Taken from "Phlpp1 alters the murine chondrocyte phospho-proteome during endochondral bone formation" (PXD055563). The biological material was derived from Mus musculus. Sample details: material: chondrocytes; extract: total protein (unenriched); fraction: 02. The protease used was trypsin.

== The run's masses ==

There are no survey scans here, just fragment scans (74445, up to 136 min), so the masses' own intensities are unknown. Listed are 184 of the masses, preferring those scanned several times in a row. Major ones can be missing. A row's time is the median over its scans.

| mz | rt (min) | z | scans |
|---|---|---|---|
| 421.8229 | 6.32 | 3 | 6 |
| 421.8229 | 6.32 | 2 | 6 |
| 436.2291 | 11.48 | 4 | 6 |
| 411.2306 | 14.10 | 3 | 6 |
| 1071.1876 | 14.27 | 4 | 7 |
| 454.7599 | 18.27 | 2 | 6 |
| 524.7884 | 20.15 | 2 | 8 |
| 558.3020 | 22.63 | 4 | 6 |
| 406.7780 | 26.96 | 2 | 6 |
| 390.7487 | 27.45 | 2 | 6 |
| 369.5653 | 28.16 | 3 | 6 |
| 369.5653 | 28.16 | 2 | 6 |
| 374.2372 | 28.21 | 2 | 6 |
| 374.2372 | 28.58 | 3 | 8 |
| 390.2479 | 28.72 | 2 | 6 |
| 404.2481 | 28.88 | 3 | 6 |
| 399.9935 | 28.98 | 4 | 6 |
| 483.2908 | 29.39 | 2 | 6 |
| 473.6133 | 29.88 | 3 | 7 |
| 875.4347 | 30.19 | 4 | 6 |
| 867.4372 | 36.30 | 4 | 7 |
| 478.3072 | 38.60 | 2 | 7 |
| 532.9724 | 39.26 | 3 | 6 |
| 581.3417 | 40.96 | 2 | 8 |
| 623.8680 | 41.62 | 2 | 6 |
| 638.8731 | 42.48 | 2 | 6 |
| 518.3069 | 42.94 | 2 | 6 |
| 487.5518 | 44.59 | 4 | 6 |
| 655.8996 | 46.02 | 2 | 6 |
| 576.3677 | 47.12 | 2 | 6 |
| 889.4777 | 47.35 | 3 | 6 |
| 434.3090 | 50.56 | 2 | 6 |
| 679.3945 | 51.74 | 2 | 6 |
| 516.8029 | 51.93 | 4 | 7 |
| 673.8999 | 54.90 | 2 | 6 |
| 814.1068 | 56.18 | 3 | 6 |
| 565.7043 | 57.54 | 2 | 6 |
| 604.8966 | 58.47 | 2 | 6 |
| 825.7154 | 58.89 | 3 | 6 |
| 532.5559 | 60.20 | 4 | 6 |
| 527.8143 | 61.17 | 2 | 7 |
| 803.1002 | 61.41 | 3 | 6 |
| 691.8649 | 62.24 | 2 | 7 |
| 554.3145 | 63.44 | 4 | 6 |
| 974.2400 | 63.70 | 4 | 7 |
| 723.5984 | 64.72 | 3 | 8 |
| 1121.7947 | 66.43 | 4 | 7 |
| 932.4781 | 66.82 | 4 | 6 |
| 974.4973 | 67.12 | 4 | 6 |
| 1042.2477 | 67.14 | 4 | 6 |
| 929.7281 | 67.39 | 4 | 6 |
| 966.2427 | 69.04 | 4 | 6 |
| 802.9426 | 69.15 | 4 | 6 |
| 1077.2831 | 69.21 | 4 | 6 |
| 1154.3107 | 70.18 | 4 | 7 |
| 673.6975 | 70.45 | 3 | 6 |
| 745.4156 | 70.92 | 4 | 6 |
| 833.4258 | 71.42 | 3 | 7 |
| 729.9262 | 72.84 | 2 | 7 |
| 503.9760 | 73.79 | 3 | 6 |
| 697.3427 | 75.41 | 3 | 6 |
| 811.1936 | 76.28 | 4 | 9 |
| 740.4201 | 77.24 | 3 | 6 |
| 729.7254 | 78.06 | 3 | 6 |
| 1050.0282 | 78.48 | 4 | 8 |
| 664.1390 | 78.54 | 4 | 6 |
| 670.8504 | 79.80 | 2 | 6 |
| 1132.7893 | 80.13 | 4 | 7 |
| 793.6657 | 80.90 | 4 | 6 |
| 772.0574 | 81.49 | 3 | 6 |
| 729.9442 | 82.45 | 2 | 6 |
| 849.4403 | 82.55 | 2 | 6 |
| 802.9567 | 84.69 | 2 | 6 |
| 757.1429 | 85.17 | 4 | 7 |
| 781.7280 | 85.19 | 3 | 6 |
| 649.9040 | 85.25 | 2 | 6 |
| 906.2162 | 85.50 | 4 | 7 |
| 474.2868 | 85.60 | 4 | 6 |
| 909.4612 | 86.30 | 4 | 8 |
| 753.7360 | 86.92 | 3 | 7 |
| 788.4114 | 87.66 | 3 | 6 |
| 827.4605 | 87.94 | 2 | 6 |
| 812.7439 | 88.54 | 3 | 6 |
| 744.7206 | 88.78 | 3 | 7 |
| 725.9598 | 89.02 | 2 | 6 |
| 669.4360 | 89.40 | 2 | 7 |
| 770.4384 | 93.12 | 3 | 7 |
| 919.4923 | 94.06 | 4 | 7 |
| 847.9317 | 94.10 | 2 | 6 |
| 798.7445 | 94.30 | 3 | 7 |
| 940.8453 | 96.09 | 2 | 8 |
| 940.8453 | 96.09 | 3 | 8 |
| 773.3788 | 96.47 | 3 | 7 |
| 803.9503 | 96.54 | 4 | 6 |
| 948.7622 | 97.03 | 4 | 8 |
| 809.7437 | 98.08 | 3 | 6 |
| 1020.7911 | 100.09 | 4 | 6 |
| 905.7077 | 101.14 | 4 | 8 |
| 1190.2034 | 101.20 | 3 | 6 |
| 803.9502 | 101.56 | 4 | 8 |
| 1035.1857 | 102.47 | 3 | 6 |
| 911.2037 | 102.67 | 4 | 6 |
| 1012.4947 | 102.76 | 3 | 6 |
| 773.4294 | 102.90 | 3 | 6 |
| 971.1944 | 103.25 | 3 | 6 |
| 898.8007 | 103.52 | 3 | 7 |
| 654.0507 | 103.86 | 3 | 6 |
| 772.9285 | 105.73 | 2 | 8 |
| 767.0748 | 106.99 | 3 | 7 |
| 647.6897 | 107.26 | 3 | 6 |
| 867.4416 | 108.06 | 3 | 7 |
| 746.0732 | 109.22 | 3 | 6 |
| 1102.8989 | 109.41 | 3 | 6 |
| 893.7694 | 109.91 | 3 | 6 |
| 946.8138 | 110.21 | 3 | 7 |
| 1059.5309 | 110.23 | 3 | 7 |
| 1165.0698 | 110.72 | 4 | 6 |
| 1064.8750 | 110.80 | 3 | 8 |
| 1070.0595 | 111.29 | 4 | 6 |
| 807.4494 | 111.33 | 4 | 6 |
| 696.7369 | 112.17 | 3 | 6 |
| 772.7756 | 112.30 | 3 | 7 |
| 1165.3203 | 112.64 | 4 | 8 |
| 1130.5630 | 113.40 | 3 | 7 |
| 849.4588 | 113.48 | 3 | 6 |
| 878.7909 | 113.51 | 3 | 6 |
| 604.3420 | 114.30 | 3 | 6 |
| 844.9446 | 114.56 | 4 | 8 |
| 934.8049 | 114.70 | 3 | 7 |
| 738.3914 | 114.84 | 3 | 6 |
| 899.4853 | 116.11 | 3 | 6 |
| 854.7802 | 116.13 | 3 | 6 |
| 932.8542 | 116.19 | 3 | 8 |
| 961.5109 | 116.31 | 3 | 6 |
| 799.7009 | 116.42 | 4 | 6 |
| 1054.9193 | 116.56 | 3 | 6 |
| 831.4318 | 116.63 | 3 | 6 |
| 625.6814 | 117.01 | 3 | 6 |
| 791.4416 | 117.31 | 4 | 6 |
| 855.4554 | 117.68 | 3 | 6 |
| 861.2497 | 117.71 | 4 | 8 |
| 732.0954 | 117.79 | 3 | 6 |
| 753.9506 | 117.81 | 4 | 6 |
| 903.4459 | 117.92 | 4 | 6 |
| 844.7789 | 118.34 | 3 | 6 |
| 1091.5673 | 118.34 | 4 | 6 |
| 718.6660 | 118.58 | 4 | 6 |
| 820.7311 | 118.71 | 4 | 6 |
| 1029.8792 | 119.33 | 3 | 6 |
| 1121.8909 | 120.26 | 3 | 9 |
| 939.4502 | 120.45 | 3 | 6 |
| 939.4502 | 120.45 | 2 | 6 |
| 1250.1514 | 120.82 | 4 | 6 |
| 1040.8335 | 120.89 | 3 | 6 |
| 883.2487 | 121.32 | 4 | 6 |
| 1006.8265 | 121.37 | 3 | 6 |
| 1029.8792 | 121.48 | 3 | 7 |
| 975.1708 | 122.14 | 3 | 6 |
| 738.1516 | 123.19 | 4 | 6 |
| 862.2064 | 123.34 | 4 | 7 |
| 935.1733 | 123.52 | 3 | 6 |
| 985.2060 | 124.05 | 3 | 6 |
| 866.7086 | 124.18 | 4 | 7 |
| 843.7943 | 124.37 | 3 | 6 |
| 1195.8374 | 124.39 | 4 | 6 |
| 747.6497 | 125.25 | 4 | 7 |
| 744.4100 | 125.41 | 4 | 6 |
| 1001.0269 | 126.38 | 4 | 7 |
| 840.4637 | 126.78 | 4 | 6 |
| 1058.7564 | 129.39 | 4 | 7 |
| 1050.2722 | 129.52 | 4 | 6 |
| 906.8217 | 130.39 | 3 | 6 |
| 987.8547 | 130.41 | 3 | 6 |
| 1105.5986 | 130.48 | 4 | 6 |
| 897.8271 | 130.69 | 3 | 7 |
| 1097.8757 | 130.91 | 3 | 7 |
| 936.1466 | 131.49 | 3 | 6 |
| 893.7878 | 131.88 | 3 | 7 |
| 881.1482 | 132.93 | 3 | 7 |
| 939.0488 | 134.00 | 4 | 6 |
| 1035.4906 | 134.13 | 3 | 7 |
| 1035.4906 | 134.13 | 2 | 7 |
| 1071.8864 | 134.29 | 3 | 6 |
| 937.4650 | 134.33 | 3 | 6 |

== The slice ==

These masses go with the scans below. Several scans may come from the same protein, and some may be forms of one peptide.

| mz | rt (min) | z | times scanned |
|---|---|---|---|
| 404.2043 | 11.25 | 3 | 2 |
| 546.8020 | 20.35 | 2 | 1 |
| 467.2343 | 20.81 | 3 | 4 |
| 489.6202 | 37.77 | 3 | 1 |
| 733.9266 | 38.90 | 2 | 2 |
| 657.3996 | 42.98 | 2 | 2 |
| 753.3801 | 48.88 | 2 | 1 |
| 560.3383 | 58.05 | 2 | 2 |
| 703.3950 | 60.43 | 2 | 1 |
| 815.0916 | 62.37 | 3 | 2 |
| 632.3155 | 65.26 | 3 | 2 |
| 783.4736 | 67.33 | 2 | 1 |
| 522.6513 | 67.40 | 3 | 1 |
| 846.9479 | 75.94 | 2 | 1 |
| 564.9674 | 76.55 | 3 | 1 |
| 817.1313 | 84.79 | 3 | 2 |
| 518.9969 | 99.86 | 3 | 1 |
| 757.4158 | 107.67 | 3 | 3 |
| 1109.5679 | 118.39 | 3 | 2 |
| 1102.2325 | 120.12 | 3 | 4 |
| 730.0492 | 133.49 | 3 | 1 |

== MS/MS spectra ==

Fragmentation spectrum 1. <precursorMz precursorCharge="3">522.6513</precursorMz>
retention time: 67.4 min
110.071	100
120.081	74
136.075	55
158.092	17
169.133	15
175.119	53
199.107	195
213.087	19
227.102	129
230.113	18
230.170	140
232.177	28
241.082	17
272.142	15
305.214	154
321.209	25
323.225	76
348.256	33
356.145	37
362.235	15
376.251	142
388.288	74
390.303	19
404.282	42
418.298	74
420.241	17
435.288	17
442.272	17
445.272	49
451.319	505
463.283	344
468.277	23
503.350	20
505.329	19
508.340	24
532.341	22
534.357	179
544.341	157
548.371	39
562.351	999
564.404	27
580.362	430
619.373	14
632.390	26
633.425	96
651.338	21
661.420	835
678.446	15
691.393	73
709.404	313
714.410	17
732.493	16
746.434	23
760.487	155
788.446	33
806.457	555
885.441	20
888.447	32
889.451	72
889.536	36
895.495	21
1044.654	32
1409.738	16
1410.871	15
Candidate sequences:
1) [TMTpro]-ASVVVPEEK[TMTpro] [99%]
Source protein: Exostosin-2 (Ext2, P70428)
Fragment ions: 562.351 b3, 661.420 b4, 806.457 y4, 451.319 y1, 580.362 y2, 463.283 b2, 709.404 y3, 199.107 PE-CO internal, 534.357 a3, 544.341 b3-H2O, 760.487 b5, 305.214 whole tag, 376.251 b1, 227.102 PE internal, 633.425 a4, 691.393 y3-H2O, 445.272 b2-H2O, 356.145 PEE internal, 348.256 a1, 788.446 y4-H2O, 435.288 a2, 732.493 a5

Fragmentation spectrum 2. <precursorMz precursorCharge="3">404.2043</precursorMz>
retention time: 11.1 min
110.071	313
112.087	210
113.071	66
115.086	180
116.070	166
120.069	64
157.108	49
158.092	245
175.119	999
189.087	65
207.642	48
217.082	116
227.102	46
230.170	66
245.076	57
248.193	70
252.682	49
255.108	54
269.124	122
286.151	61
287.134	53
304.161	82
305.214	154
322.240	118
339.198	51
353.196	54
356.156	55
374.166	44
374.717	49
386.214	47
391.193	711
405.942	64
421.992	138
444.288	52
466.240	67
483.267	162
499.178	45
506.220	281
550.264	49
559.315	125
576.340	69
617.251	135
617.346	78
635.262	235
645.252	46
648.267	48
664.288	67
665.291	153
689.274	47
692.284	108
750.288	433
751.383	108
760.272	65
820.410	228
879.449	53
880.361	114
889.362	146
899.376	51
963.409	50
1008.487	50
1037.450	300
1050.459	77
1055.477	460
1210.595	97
Candidate sequences:
1) [TMTpro]-RDEDSER [99%]
Source protein: Cytoplasmic dynein 2 intermediate chain 1 (Dync2i1, Q8C761)
Fragment ions: 175.119 y1, 391.193 y3, 750.288 y6, 506.220 y4, 158.092 y1-NH3, 635.262 y5, 820.410 b4, 112.087 Imm-R-NH3, 305.214 whole tag, 617.251 y5-H2O, 559.315 b2-NH3, 217.082 SE internal, 1210.595 precursor, 304.161 y2, 576.340 b2, 189.087 SE-CO internal, 286.151 y2-H2O, 245.076 DE internal, 353.196 b3 2+, 287.134 y2-NH3, 157.108 y1-H2O, 374.166 y3-NH3

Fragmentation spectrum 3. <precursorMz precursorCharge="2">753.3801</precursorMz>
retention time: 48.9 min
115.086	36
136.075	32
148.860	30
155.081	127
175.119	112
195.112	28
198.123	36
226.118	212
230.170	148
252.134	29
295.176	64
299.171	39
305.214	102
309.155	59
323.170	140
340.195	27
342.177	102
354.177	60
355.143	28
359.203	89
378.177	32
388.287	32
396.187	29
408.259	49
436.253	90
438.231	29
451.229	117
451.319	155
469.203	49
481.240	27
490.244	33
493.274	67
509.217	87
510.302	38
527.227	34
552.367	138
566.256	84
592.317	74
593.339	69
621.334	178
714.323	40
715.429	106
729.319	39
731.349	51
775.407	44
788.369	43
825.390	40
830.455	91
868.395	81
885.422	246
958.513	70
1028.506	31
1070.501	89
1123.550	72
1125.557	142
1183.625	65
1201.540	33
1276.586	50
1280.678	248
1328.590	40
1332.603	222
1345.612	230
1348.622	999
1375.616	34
Candidate sequences:
1) [TMTpro]-MGQPGPGSMPSR [99%]
Source protein: Ataxin-2 (Atxn2, O70305)
Fragment ions: 885.422 y9, 621.334 b3, 175.119 y1, 342.177 y3-NH3, 305.214 whole tag, 436.253 b1, 359.203 y3, 1070.501 y11, 868.395 y9-NH3, 593.339 a3, 493.274 b2, 309.155 PGPG internal, 731.349 y7, 408.259 a1, 775.407 b5, 788.369 y8, 714.323 y7-NH3, 527.227 PGPGSM internal, 490.244 y4, 252.134 PGP internal, 396.187 PGPGS internal

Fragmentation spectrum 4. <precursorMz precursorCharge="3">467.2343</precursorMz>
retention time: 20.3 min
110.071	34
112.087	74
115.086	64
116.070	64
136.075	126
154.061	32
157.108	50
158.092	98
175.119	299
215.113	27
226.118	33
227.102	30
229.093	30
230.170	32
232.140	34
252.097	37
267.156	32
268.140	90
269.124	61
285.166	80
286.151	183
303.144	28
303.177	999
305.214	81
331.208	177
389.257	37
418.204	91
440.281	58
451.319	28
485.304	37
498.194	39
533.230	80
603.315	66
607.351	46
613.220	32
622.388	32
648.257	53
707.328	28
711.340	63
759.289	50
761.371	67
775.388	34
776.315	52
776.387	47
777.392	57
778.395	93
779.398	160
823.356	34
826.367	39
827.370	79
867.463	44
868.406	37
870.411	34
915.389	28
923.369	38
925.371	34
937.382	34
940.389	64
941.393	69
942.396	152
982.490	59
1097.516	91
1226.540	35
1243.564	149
Candidate sequences:
1) [TMTpro]-YRQDDDQR [99%]
Source protein: Staphylococcal nuclease domain-containing protein 1 (Snd1, Q78PY7)
Fragment ions: 303.177 y2, 175.119 y1, 286.151 y2-NH3, 136.075 Imm-Y, 158.092 y1-NH3, 418.204 y3, 1097.516 b6, 305.214 whole tag, 533.230 y4, 285.166 y2-H2O, 112.087 Imm-R-NH3, 982.490 b5, 440.281 a1, 648.257 y5, 776.315 y6, 759.289 y6-NH3, 157.108 y1-H2O, 607.351 b2-NH3, 867.463 b4, 915.389 y7-NH3

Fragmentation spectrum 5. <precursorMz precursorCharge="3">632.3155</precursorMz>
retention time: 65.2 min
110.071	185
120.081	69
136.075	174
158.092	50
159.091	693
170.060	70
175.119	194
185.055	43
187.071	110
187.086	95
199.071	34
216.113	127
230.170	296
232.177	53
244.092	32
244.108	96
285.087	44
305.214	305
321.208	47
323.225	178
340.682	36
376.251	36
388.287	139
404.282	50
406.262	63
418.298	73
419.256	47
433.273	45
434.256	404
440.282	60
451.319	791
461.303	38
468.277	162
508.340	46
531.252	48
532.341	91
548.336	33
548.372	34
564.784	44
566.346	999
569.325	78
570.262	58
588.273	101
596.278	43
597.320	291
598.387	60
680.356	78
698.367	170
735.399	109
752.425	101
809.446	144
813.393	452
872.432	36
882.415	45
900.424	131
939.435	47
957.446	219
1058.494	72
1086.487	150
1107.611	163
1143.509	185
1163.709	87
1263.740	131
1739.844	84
Candidate sequences:
1) [TMTpro]-EYTDSGEGWDK[TMTpro] [99%]
Source protein: Uncharacterized protein (1810009N02Rik, Q9D927)
Fragment ions: 566.346 y2, 451.319 y1, 159.091 Imm-W, 813.393 b4, 434.256 b1, 305.214 whole tag, 597.320 b2, 957.446 b6, 1143.509 b8, 136.075 Imm-Y, 698.367 b3, 1086.487 b7, 809.446 y4, 900.424 b5, 216.113 GW-CO internal, 187.071 GE internal, 735.399 y3-NH3, 752.425 y3, 244.108 GW internal, 569.325 a2, 680.356 b3-H2O, 1058.494 a7, 406.262 a1, 939.435 b6-H2O, 882.415 b5-H2O, 872.432 a5, 548.336 y2-H2O, 244.092 GEG internal

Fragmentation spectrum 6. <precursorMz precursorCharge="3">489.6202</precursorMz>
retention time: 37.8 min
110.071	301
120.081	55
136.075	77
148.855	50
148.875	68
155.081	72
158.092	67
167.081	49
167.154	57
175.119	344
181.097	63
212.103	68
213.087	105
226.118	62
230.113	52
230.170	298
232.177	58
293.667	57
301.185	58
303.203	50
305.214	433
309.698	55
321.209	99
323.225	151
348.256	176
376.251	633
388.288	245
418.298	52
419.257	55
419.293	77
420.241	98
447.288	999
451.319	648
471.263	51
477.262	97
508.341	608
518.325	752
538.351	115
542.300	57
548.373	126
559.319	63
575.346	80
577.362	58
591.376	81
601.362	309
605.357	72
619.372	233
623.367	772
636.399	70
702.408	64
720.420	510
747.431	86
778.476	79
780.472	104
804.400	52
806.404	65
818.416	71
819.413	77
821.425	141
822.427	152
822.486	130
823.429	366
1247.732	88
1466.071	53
Candidate sequences:
1) [TMTpro]-AAATQPDGK[TMTpro] [99%]
Source protein: Staphylococcal nuclease domain-containing protein 1 (Snd1, Q78PY7)
Fragment ions: 447.288 b2, 623.367 y3, 518.325 b3, 451.319 y1, 376.251 b1, 508.341 y2, 720.420 y4, 305.214 whole tag, 601.362 b4-H2O, 619.372 b4, 348.256 a1, 213.087 PD internal, 747.431 b5, 591.376 a4, 419.293 a2, 605.357 y3-H2O, 212.103 TQ-H2O internal, 702.408 y4-H2O, 226.118 QP internal, 230.113 TQ internal

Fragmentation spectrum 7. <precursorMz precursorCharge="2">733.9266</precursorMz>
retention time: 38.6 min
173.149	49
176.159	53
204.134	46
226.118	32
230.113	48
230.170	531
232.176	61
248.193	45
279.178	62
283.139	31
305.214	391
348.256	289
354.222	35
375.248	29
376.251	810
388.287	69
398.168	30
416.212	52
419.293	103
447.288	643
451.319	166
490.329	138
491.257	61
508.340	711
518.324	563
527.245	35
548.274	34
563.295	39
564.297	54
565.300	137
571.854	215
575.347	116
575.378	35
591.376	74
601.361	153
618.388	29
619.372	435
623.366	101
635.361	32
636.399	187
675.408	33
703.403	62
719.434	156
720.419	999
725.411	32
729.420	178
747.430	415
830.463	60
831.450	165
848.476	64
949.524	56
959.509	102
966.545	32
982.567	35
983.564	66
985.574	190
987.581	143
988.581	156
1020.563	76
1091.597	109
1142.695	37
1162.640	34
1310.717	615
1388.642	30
Same neutral mass as scan 6, at another charge. Shared peaks include scan 6's b2, b3, b4, b5, y1, y2, y3 and y4.
Candidate sequences:
1) [TMTpro]-AAATQPDGK[TMTpro] [99%]
Source protein: Staphylococcal nuclease domain-containing protein 1 (Snd1, Q78PY7)
Fragment ions: 720.419 y4, 376.251 b1, 508.340 y2, 447.288 b2, 518.324 b3, 619.372 b4, 747.430 b5, 305.214 whole tag, 348.256 a1, 729.420 b5-H2O, 451.319 y1, 831.450 y5-NH3, 719.434 a5, 601.361 b4-H2O, 490.329 a3, 1091.597 y8, 419.293 a2, 959.509 b7, 623.366 y3, 1020.563 y7, 591.376 a4, 848.476 y5, 830.463 y5-H2O, 949.524 y6, 230.113 TQ internal, 725.411 precursor-NH3 2+, 226.118 QP internal, 398.168 QPDG internal

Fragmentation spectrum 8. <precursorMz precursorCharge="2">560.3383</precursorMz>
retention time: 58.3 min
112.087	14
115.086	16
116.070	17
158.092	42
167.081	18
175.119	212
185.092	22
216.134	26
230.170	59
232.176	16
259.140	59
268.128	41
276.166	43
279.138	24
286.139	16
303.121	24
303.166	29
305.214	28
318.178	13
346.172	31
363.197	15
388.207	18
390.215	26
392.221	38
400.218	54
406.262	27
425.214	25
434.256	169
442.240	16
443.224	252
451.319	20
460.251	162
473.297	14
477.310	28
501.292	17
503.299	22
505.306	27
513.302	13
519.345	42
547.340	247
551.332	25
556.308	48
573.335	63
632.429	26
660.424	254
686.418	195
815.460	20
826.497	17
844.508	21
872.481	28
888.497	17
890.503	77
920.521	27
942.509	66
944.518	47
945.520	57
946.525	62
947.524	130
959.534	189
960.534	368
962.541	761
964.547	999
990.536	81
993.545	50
Candidate sequences:
1) [TMTpro]-EILPSTR [99%]
Source protein: Staphylococcal nuclease domain-containing protein 1 (Snd1, Q78PY7)
Fragment ions: 660.424 b3, 443.224 y4-NH3, 547.340 b2, 175.119 y1, 686.418 y6, 434.256 b1, 460.251 y4, 573.335 y5, 259.140 y2-NH3, 556.308 y5-NH3, 276.166 y2, 519.345 a2, 158.092 y1-NH3, 268.128 PST-H2O internal, 346.172 y3-NH3, 305.214 whole tag, 406.262 a1, 632.429 a3, 551.332 precursor-H2O 2+, 844.508 b5, 826.497 b5-H2O, 286.139 PST internal, 442.240 y4-H2O, 363.197 y3, 112.087 Imm-R-NH3

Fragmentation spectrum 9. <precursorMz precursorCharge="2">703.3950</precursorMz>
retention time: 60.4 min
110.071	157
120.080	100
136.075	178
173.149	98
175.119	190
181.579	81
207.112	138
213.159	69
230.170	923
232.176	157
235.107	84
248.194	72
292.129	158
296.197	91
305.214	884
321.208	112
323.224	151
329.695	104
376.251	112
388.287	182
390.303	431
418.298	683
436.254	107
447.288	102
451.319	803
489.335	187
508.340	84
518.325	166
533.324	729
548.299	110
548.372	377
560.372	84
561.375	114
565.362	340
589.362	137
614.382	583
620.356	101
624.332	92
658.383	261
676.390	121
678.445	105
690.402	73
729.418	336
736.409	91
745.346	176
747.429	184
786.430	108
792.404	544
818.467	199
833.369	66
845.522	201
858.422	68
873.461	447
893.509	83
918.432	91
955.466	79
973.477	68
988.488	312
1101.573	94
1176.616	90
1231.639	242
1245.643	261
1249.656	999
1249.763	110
Candidate sequences:
1) [TMTpro]-LN[Deamidated]SGDYK[TMTpro] [99%]
Source protein: Staphylococcal nuclease domain-containing protein 1 (Snd1, Q78PY7)
Fragment ions: 305.214 whole tag, 451.319 y1, 533.324 b2, 418.298 b1, 614.382 y2, 792.404 b5, 873.461 y5, 390.303 a1, 988.488 y6, 136.075 Imm-Y, 786.430 y4, 620.356 b3, 955.466 b6

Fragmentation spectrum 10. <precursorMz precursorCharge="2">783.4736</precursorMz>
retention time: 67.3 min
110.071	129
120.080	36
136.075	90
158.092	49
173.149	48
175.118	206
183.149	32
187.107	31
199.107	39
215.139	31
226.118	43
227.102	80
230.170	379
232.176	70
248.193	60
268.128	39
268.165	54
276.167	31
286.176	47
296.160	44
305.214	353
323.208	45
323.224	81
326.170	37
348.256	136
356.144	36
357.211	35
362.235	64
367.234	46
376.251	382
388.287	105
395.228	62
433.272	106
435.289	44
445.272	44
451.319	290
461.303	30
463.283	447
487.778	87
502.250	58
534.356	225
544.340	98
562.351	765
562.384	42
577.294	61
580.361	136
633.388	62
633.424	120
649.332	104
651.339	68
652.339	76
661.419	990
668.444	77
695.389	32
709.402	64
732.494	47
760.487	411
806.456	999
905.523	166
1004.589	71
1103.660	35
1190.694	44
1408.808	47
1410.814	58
Same neutral mass as scan 1, at another charge and at about the same time. Shared peaks include scan 1's b2, b3, b4, b5, y1, y2, y3 and y4.
Candidate sequences:
1) [TMTpro]-ASVVVPEEK[TMTpro] [99%]
Source protein: Exostosin-2 (Ext2, P70428)
Fragment ions: 806.456 y4, 661.419 b4, 562.351 b3, 463.283 b2, 760.487 b5, 376.251 b1, 305.214 whole tag, 451.319 y1, 534.356 a3, 905.523 y5, 580.361 y2, 348.256 a1, 633.424 a4, 544.340 b3-H2O, 227.102 PE internal, 1004.589 y6, 709.402 y3, 268.165 SVV-H2O internal, 286.176 SVV internal, 732.494 a5, 445.272 b2-H2O, 435.289 a2, 1190.694 y8, 199.107 PE-CO internal, 326.170 VPE internal, 356.144 PEE internal, 1103.660 y7, 187.107 SV internal

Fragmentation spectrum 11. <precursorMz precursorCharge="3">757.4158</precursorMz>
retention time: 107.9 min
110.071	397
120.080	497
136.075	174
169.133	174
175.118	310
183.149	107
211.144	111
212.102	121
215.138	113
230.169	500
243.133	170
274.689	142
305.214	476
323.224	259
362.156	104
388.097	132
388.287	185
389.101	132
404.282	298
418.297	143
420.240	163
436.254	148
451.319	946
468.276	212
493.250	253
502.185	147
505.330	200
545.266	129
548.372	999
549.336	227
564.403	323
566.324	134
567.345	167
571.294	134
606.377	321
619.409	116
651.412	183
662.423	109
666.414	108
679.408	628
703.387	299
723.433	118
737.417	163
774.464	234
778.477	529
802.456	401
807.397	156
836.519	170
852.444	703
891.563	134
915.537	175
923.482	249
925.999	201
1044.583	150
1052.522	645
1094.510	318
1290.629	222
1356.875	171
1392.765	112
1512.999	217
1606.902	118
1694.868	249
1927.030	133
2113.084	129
Candidate sequences:
1) [TMTpro]-FGGLVLSPVGTEYVSPADR via the M+2 peak [99%]
Source protein: 18S rRNA aminocarboxypropyltransferase (Tsr3, Q5HZH2)
Fragment ions: 679.408 b4, 778.477 b5, 120.080 Imm-F, 305.214 whole tag, 1094.510 y10, 175.118 y1, 1290.629 y12, 651.412 a4, 136.075 Imm-Y, 807.397 y7, 891.563 b6, 566.324 b3, 545.266 y5

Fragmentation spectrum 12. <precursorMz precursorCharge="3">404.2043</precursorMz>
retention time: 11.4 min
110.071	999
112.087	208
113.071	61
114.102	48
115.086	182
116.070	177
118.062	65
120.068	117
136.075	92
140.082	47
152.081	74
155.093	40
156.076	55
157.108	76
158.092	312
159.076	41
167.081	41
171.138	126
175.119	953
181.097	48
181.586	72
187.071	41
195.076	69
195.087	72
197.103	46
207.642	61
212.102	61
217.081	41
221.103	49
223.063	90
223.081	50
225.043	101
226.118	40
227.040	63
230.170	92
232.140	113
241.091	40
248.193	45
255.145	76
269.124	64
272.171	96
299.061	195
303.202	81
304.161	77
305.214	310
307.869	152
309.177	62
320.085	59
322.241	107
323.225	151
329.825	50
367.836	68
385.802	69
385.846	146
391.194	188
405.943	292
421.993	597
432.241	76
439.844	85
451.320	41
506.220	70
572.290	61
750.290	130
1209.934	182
Same precursor as scan 2 and at about the same time. Recurring here: scan 2's y1, y2, y3, y4 and y6.
Candidate sequences:
1) [TMTpro]-RDEDSER [98%]
Source protein: Cytoplasmic dynein 2 intermediate chain 1 (Dync2i1, Q8C761)
Fragment ions: 175.119 y1, 158.092 y1-NH3, 305.214 whole tag, 112.087 Imm-R-NH3, 391.194 y3, 750.290 y6, 304.161 y2, 157.108 y1-H2O, 506.220 y4

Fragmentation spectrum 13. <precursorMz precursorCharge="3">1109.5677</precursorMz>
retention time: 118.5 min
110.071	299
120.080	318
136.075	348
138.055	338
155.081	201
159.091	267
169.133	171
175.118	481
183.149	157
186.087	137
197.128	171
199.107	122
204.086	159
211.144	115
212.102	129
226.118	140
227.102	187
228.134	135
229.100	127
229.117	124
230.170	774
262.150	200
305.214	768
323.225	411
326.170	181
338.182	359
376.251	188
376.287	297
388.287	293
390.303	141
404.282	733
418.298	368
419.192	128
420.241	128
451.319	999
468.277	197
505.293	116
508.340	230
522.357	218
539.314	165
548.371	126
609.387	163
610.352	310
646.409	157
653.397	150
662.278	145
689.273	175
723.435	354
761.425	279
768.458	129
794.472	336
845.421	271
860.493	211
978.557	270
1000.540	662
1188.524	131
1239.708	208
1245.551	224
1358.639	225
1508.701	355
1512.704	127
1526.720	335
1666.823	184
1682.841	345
Candidate sequences:
1) [TMTpro]-VWGNVVTVEWADPVEEPDPEVMAK[TMTpro], carrying a sodium ion in place of a proton (+21.982 Da) at an undetermined site [40%]
Source protein: Heterogeneous nuclear ribonucleoprotein Q (Hnrnpr, Q8VHM5), if the peptide is right
Fragment ions: 451.319 y1, 305.214 whole tag, 404.282 b1, 1000.540 y6, 376.287 a1, 761.425 b4, 159.091 Imm-W, 522.357 y2, 860.493 b5, 1666.823 y12, 326.170 PVE internal, 653.397 y3

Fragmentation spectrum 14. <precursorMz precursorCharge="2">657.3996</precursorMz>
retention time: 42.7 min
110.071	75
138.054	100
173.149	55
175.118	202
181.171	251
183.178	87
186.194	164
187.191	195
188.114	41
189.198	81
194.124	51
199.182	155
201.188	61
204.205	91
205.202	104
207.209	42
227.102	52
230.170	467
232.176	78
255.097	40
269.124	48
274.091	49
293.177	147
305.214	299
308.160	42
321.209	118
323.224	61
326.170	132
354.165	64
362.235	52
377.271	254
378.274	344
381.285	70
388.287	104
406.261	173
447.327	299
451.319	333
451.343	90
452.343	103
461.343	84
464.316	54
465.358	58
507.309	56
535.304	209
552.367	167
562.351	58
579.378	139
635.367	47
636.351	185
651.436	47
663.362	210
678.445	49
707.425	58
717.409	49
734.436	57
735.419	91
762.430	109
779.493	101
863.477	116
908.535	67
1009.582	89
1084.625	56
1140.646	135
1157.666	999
Candidate sequences:
1) [TMTpro]-TEGGITK[TMTpro] [80%]
Source protein: E3 ubiquitin-protein ligase TRIM9 (Trim9, Q8C7M3), if the peptide is right
Fragment ions: 451.319 y1, 305.214 whole tag, 535.304 b2, 406.261 b1, 552.367 y2, 863.477 b6, 762.430 b5, 779.493 y5, 908.535 y6, 734.436 a5, 507.309 a2

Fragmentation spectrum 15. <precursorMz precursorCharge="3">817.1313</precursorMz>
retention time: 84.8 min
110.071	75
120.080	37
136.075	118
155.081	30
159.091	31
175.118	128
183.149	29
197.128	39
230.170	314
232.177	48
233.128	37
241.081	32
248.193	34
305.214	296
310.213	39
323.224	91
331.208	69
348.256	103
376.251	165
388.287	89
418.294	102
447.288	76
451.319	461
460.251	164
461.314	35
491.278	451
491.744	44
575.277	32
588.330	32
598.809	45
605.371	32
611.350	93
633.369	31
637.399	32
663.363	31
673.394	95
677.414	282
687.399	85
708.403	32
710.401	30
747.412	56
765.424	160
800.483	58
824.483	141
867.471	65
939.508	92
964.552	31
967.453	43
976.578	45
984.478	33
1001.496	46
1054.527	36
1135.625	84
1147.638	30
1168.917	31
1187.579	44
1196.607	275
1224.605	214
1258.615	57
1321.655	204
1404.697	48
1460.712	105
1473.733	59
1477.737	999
Candidate sequences:
1) [TMTpro]-ADPVLYK[TMTpro]DDFPEK[TMTpro] [99%]
Source protein: Exostosin-2 (Ext2, P70428)
Fragment ions: 451.319 y1, 491.278 b2, 305.214 whole tag, 677.414 y3, 376.251 b1, 824.483 y4, 136.075 Imm-Y, 348.256 a1, 939.508 y5, 687.399 b4, 800.483 b5, 310.213 PVL internal, 120.080 Imm-F, 1054.527 y6, 588.330 b3, 663.363 K[TMTpro]DD internal

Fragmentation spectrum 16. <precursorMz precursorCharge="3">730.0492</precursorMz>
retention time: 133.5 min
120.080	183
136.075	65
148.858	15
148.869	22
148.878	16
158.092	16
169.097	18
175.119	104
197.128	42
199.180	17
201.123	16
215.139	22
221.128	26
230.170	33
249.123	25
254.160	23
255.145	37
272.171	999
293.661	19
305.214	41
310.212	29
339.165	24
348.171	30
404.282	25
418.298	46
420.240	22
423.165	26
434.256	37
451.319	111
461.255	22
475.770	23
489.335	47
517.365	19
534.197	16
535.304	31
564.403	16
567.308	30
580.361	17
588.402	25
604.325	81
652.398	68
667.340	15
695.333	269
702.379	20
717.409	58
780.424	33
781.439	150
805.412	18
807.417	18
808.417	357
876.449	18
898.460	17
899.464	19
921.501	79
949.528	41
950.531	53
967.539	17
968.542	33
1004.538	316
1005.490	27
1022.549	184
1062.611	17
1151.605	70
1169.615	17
Candidate sequences:
1) [TMTpro]-ETC[Carbamidomethyl]LITFLLAGIEC[Trioxidation]PR [90%]
Source protein: Staphylococcal nuclease domain-containing protein 1 (Snd1, Q78PY7)
Fragment ions: 272.171 y2, 808.417 b4, 1004.538 b6-H2O, 695.333 b3, 1022.549 b6, 120.080 Imm-F, 175.119 y1, 921.501 b5, 1151.605 b7-H2O, 197.128 IT-H2O internal, 305.214 whole tag, 434.256 b1, 255.145 y2-NH3, 780.424 a4, 535.304 b2, 423.165 y3, 221.128 TF-CO internal, 249.123 TF internal, 254.160 y2-H2O, 215.139 IT internal, 1169.615 b7, 158.092 y1-NH3, 534.197 y4-H2O, 667.340 a3

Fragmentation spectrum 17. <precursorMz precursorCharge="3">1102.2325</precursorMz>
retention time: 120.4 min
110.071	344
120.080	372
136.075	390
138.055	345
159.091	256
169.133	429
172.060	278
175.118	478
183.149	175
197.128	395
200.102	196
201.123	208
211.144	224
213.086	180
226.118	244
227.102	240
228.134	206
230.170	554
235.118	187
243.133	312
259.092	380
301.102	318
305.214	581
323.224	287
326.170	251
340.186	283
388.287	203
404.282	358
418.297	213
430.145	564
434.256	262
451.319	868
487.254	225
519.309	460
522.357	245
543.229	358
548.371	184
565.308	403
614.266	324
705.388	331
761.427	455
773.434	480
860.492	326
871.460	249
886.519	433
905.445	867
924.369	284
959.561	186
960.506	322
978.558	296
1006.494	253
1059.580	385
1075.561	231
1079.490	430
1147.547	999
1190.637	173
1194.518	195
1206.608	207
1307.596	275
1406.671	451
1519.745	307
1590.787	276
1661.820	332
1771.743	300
Candidate sequences:
1) [TMTpro]-VWGNVVTVEWADPVEEPDPEVMAK[TMTpro] [80%]
Source protein: Heterogeneous nuclear ribonucleoprotein Q (Hnrnpr, Q8VHM5), if the peptide is right
Fragment ions: 451.319 y1, 305.214 whole tag, 761.427 b4, 404.282 b1, 860.492 b5, 978.558 y6, 159.091 Imm-W, 522.357 y2, 959.561 b6, 1190.637 y8

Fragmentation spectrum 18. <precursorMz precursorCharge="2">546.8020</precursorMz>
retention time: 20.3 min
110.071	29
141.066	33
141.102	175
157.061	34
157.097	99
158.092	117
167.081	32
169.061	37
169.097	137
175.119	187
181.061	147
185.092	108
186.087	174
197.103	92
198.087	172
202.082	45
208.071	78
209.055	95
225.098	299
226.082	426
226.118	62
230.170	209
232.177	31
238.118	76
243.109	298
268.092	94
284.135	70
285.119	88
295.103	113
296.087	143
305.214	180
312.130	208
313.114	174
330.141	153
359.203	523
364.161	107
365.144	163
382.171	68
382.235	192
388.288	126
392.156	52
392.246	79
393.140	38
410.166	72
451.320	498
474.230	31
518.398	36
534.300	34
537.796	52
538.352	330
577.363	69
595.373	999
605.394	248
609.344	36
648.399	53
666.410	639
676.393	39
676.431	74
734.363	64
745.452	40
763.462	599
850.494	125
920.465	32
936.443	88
Candidate sequences:
1) QNSPAGSK[TMTpro] [99%]
Source protein: Ataxin-2 (Atxn2, O70305)
Fragment ions: 595.373 y3, 666.410 y4, 763.462 y5, 451.320 y1, 226.082 b2-NH3, 538.352 y2, 225.098 b2-H2O, 243.109 b2, 312.130 b3-H2O, 382.235 y5 2+, 305.214 whole tag, 141.102 PA-CO internal, 313.114 b3-NH3, 330.141 b3, 169.097 PA internal, 850.494 y6, 185.092 SP internal, 157.097 SP-CO internal, 410.166 b4-NH3, 577.363 y3-H2O, 226.118 PAG internal, 648.399 y4-H2O, 537.796 precursor-H2O 2+, 202.082 NS internal, 745.452 y5-H2O, 167.081 SP-H2O internal

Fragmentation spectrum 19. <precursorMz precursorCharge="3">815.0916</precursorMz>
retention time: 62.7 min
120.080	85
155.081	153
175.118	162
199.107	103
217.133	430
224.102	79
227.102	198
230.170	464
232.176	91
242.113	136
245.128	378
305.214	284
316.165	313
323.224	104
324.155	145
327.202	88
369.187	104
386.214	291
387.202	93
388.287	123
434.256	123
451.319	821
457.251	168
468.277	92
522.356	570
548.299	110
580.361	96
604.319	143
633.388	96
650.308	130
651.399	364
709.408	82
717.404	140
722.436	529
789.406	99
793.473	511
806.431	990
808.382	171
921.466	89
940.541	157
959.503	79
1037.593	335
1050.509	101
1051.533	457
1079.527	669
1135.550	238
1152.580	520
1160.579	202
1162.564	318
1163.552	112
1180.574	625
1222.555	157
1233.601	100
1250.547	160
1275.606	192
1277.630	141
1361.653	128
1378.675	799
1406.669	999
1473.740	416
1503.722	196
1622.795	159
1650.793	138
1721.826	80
Candidate sequences:
1) [TMTpro]-RETDGSETPEPFAAEAK[TMTpro] [99%]
Source protein: Staphylococcal nuclease domain-containing protein 1 (Snd1, Q78PY7)
Fragment ions: 1406.669 b10, 806.431 b4, 451.319 y1, 1378.675 a10, 1079.527 b7, 1180.574 b8, 522.356 y2, 722.436 y4, 1152.580 a8, 793.473 y5, 1051.533 a7, 217.133 PF-CO internal, 245.128 PF internal, 651.399 y3, 1037.593 y7, 1162.564 b8-H2O, 316.165 PFA internal, 305.214 whole tag, 227.102 PE internal, 1503.722 b11, 1622.795 a12, 940.541 y6, 324.155 PEP internal, 1277.630 b9, 1650.793 b12, 1163.552 b8-NH3, 199.107 TP internal, 789.406 b4-NH3, 633.388 y3-H2O, 387.202 PFAA internal, 120.080 Imm-F, 1721.826 b13

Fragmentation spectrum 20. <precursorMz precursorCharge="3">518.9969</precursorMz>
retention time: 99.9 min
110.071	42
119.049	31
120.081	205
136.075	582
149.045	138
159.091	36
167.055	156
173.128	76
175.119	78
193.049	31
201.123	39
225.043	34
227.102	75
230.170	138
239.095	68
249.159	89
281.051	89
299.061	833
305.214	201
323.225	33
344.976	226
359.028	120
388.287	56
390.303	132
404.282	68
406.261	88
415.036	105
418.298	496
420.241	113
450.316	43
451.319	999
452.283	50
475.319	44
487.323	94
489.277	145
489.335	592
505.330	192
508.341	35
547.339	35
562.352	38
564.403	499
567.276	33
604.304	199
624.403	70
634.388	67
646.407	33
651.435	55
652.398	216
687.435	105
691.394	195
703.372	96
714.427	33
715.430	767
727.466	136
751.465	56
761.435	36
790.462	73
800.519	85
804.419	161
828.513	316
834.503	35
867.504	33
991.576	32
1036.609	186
Candidate sequences:
1) [TMTpro]-IAPELYLK[TMTpro] [99%]
Source protein: Lysine--tRNA ligase (Q3UCQ7)
Fragment ions: 451.319 y1, 715.430 b4, 489.335 b2, 136.075 Imm-Y, 564.403 y2, 418.298 b1, 828.513 b5, 305.214 whole tag, 727.466 y3, 390.303 a1, 687.435 a4, 800.519 a5, 227.102 PE internal, 991.576 b6

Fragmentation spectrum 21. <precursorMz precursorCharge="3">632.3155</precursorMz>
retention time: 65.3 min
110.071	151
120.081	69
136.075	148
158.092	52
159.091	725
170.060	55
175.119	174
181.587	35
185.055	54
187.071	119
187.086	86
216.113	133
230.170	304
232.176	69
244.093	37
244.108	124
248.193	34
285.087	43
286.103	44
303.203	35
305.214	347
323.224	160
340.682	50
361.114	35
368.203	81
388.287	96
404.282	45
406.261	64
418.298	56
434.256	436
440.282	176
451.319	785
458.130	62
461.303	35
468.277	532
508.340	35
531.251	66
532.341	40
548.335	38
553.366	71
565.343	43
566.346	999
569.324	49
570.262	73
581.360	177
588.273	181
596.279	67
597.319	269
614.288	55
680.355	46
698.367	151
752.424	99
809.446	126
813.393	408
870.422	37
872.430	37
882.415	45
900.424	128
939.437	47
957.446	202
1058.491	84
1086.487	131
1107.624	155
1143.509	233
Same precursor as scan 5 and at about the same time. Shared peaks include scan 5's b5, b6, b7, b8, y1, y2, y3 and y4.
Candidate sequences:
1) [TMTpro]-EYTDSGEGWDK[TMTpro] [99%]
Source protein: Uncharacterized protein (1810009N02Rik, Q9D927)
Fragment ions: 566.346 y2, 451.319 y1, 159.091 Imm-W, 434.256 b1, 813.393 b4, 305.214 whole tag, 597.319 b2, 1143.509 b8, 957.446 b6, 698.367 b3, 136.075 Imm-Y, 216.113 GW-CO internal, 1086.487 b7, 900.424 b5, 809.446 y4, 244.108 GW internal, 187.071 GE internal, 752.424 y3, 1058.491 a7, 368.203 y3-NH3 2+, 406.261 a1, 569.324 a2, 939.437 b6-H2O, 680.355 b3-H2O, 882.415 b5-H2O, 548.335 y2-H2O, 872.430 a5, 244.093 GEG internal

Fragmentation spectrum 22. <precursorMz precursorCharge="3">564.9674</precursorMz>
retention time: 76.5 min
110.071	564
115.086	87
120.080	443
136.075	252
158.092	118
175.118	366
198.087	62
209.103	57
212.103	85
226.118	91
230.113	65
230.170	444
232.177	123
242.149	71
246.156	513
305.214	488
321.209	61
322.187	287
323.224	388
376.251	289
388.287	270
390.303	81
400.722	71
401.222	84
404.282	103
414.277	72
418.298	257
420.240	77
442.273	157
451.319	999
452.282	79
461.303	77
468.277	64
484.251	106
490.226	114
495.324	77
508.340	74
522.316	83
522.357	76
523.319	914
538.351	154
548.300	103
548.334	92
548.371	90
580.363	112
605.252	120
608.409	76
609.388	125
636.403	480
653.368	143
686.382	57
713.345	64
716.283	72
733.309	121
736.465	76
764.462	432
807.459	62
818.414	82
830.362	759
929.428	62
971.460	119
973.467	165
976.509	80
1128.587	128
Candidate sequences:
1) [TMTpro]-AFIQVPQDEDAR [99%]
Source protein: Staphylococcal nuclease domain-containing protein 1 (Snd1, Q78PY7)
Fragment ions: 523.319 b2, 830.362 y7, 246.156 y2, 305.214 whole tag, 636.403 b3, 120.080 Imm-F, 764.462 b4, 175.118 y1, 376.251 b1, 733.309 y6, 605.252 y5, 158.092 y1-NH3, 490.226 y4, 495.324 a2, 736.465 a4, 608.409 a3, 716.283 y6-NH3, 929.428 y8

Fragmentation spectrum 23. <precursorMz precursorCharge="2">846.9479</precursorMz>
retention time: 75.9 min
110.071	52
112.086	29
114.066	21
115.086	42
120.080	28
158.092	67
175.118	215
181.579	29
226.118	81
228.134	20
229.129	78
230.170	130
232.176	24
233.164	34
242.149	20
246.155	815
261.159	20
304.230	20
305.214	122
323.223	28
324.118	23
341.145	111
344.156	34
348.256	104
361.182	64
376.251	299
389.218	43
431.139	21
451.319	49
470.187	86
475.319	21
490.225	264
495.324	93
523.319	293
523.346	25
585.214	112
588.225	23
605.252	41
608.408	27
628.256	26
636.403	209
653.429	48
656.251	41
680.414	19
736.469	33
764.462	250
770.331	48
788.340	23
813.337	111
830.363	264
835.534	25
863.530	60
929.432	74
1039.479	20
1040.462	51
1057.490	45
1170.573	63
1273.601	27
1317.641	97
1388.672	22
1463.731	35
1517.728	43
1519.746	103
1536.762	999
Same neutral mass as scan 22, in a different charge state. The peaks in common include that scan's b3, b4, y1, y2, y4, y5, y7 and y8.
Candidate sequences:
1) [TMTpro]-AFIQVPQDEDAR [99%]
Source protein: Staphylococcal nuclease domain-containing protein 1 (Snd1, Q78PY7)
Fragment ions: 246.155 y2, 376.251 b1, 523.319 b2, 490.225 y4, 830.363 y7, 764.462 b4, 175.118 y1, 636.403 b3, 305.214 whole tag, 585.214 PQDED internal, 341.145 PQD internal, 813.337 y7-NH3, 348.256 a1, 1317.641 y11, 495.324 a2, 470.187 PQDE internal, 226.118 PQ internal, 229.129 y2-NH3, 929.432 y8, 158.092 y1-NH3, 361.182 y3, 1170.573 y10, 863.530 b5, 1040.462 y9-NH3, 1057.490 y9, 389.218 FIQ internal, 605.252 y5, 656.251 PQDEDA internal, 344.156 y3-NH3, 233.164 FI-CO internal, 736.469 a4, 112.086 Imm-R-NH3, 120.080 Imm-F, 608.408 a3, 835.534 a5, 588.225 y5-NH3, 431.139 DEDA internal, 1039.479 y9-H2O, 228.134 QV internal, 261.159 FI internal, 242.149 IQ internal

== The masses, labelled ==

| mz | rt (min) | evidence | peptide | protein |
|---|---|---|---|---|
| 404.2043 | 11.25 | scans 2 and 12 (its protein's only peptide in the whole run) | [TMTpro]-RDEDSER | Dync2i1 (rests on one peptide) |
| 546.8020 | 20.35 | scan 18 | QNSPAGSK[TMTpro] | Atxn2 |
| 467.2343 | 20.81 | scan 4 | [TMTpro]-YRQDDDQR | Snd1 |
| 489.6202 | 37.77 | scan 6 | [TMTpro]-AAATQPDGK[TMTpro] | Snd1 |
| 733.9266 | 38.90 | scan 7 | [TMTpro]-AAATQPDGK[TMTpro] | Snd1 |
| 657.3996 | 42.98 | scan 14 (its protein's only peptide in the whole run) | [TMTpro]-TEGGITK[TMTpro] (uncertain) | Trim9, if the peptide is right (rests on one peptide) |
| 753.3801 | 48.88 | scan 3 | [TMTpro]-MGQPGPGSMPSR | Atxn2 |
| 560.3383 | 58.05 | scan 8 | [TMTpro]-EILPSTR | Snd1 |
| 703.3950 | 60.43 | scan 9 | [TMTpro]-LN[Deamidated]SGDYK[TMTpro] | Snd1 |
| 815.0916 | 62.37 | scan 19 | [TMTpro]-RETDGSETPEPFAAEAK[TMTpro] | Snd1 |
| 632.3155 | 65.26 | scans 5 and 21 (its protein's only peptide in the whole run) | [TMTpro]-EYTDSGEGWDK[TMTpro] | Uncharacterized protein (Q9D927) (rests on one peptide) |
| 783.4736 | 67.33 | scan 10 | [TMTpro]-ASVVVPEEK[TMTpro] | Ext2 |
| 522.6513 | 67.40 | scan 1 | [TMTpro]-ASVVVPEEK[TMTpro] | Ext2 |
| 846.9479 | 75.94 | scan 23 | [TMTpro]-AFIQVPQDEDAR | Snd1 |
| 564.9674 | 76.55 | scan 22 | [TMTpro]-AFIQVPQDEDAR | Snd1 |
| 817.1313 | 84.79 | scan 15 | [TMTpro]-ADPVLYK[TMTpro]DDFPEK[TMTpro] | Ext2 |
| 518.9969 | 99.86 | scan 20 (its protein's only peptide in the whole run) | [TMTpro]-IAPELYLK[TMTpro] | Lysine--tRNA ligase (Q3UCQ7) (rests on one peptide) |
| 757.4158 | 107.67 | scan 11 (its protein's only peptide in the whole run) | [TMTpro]-FGGLVLSPVGTEYVSPADR via the M+2 peak | Tsr3 (rests on one peptide) |
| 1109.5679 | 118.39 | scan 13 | [TMTpro]-VWGNVVTVEWADPVEEPDPEVMAK[TMTpro], carrying a sodium ion in place of a proton (+21.982 Da) at an undetermined site (only a guess) | Hnrnpr, if the peptide is right |
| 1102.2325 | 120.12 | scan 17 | [TMTpro]-VWGNVVTVEWADPVEEPDPEVMAK[TMTpro] (uncertain) | Hnrnpr, if the peptide is right |
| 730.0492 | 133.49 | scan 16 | [TMTpro]-ETC[Carbamidomethyl]LITFLLAGIEC[Trioxidation]PR | Snd1 |

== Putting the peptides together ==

- Scans 1, 10 and 15: 2 peptides of Exostosin-2 (Ext2, P70428). These scans cover residues 361-369 and 696-708 of its 718 residues.
- Scans 3 and 18: 2 peptides of Ataxin-2 (Atxn2, O70305). These scans cover residues 485-496 and 725-732 of its 1285 residues.
- Scans 4, 6, 7, 8, 9, 16, 19, 22 and 23: 7 peptides of Staphylococcal nuclease domain-containing protein 1 (Snd1, Q78PY7). These scans cover residues 63-71, 233-249, 360-366, 465-472, 547-562, 770-776 and 799-810 of its 910 residues.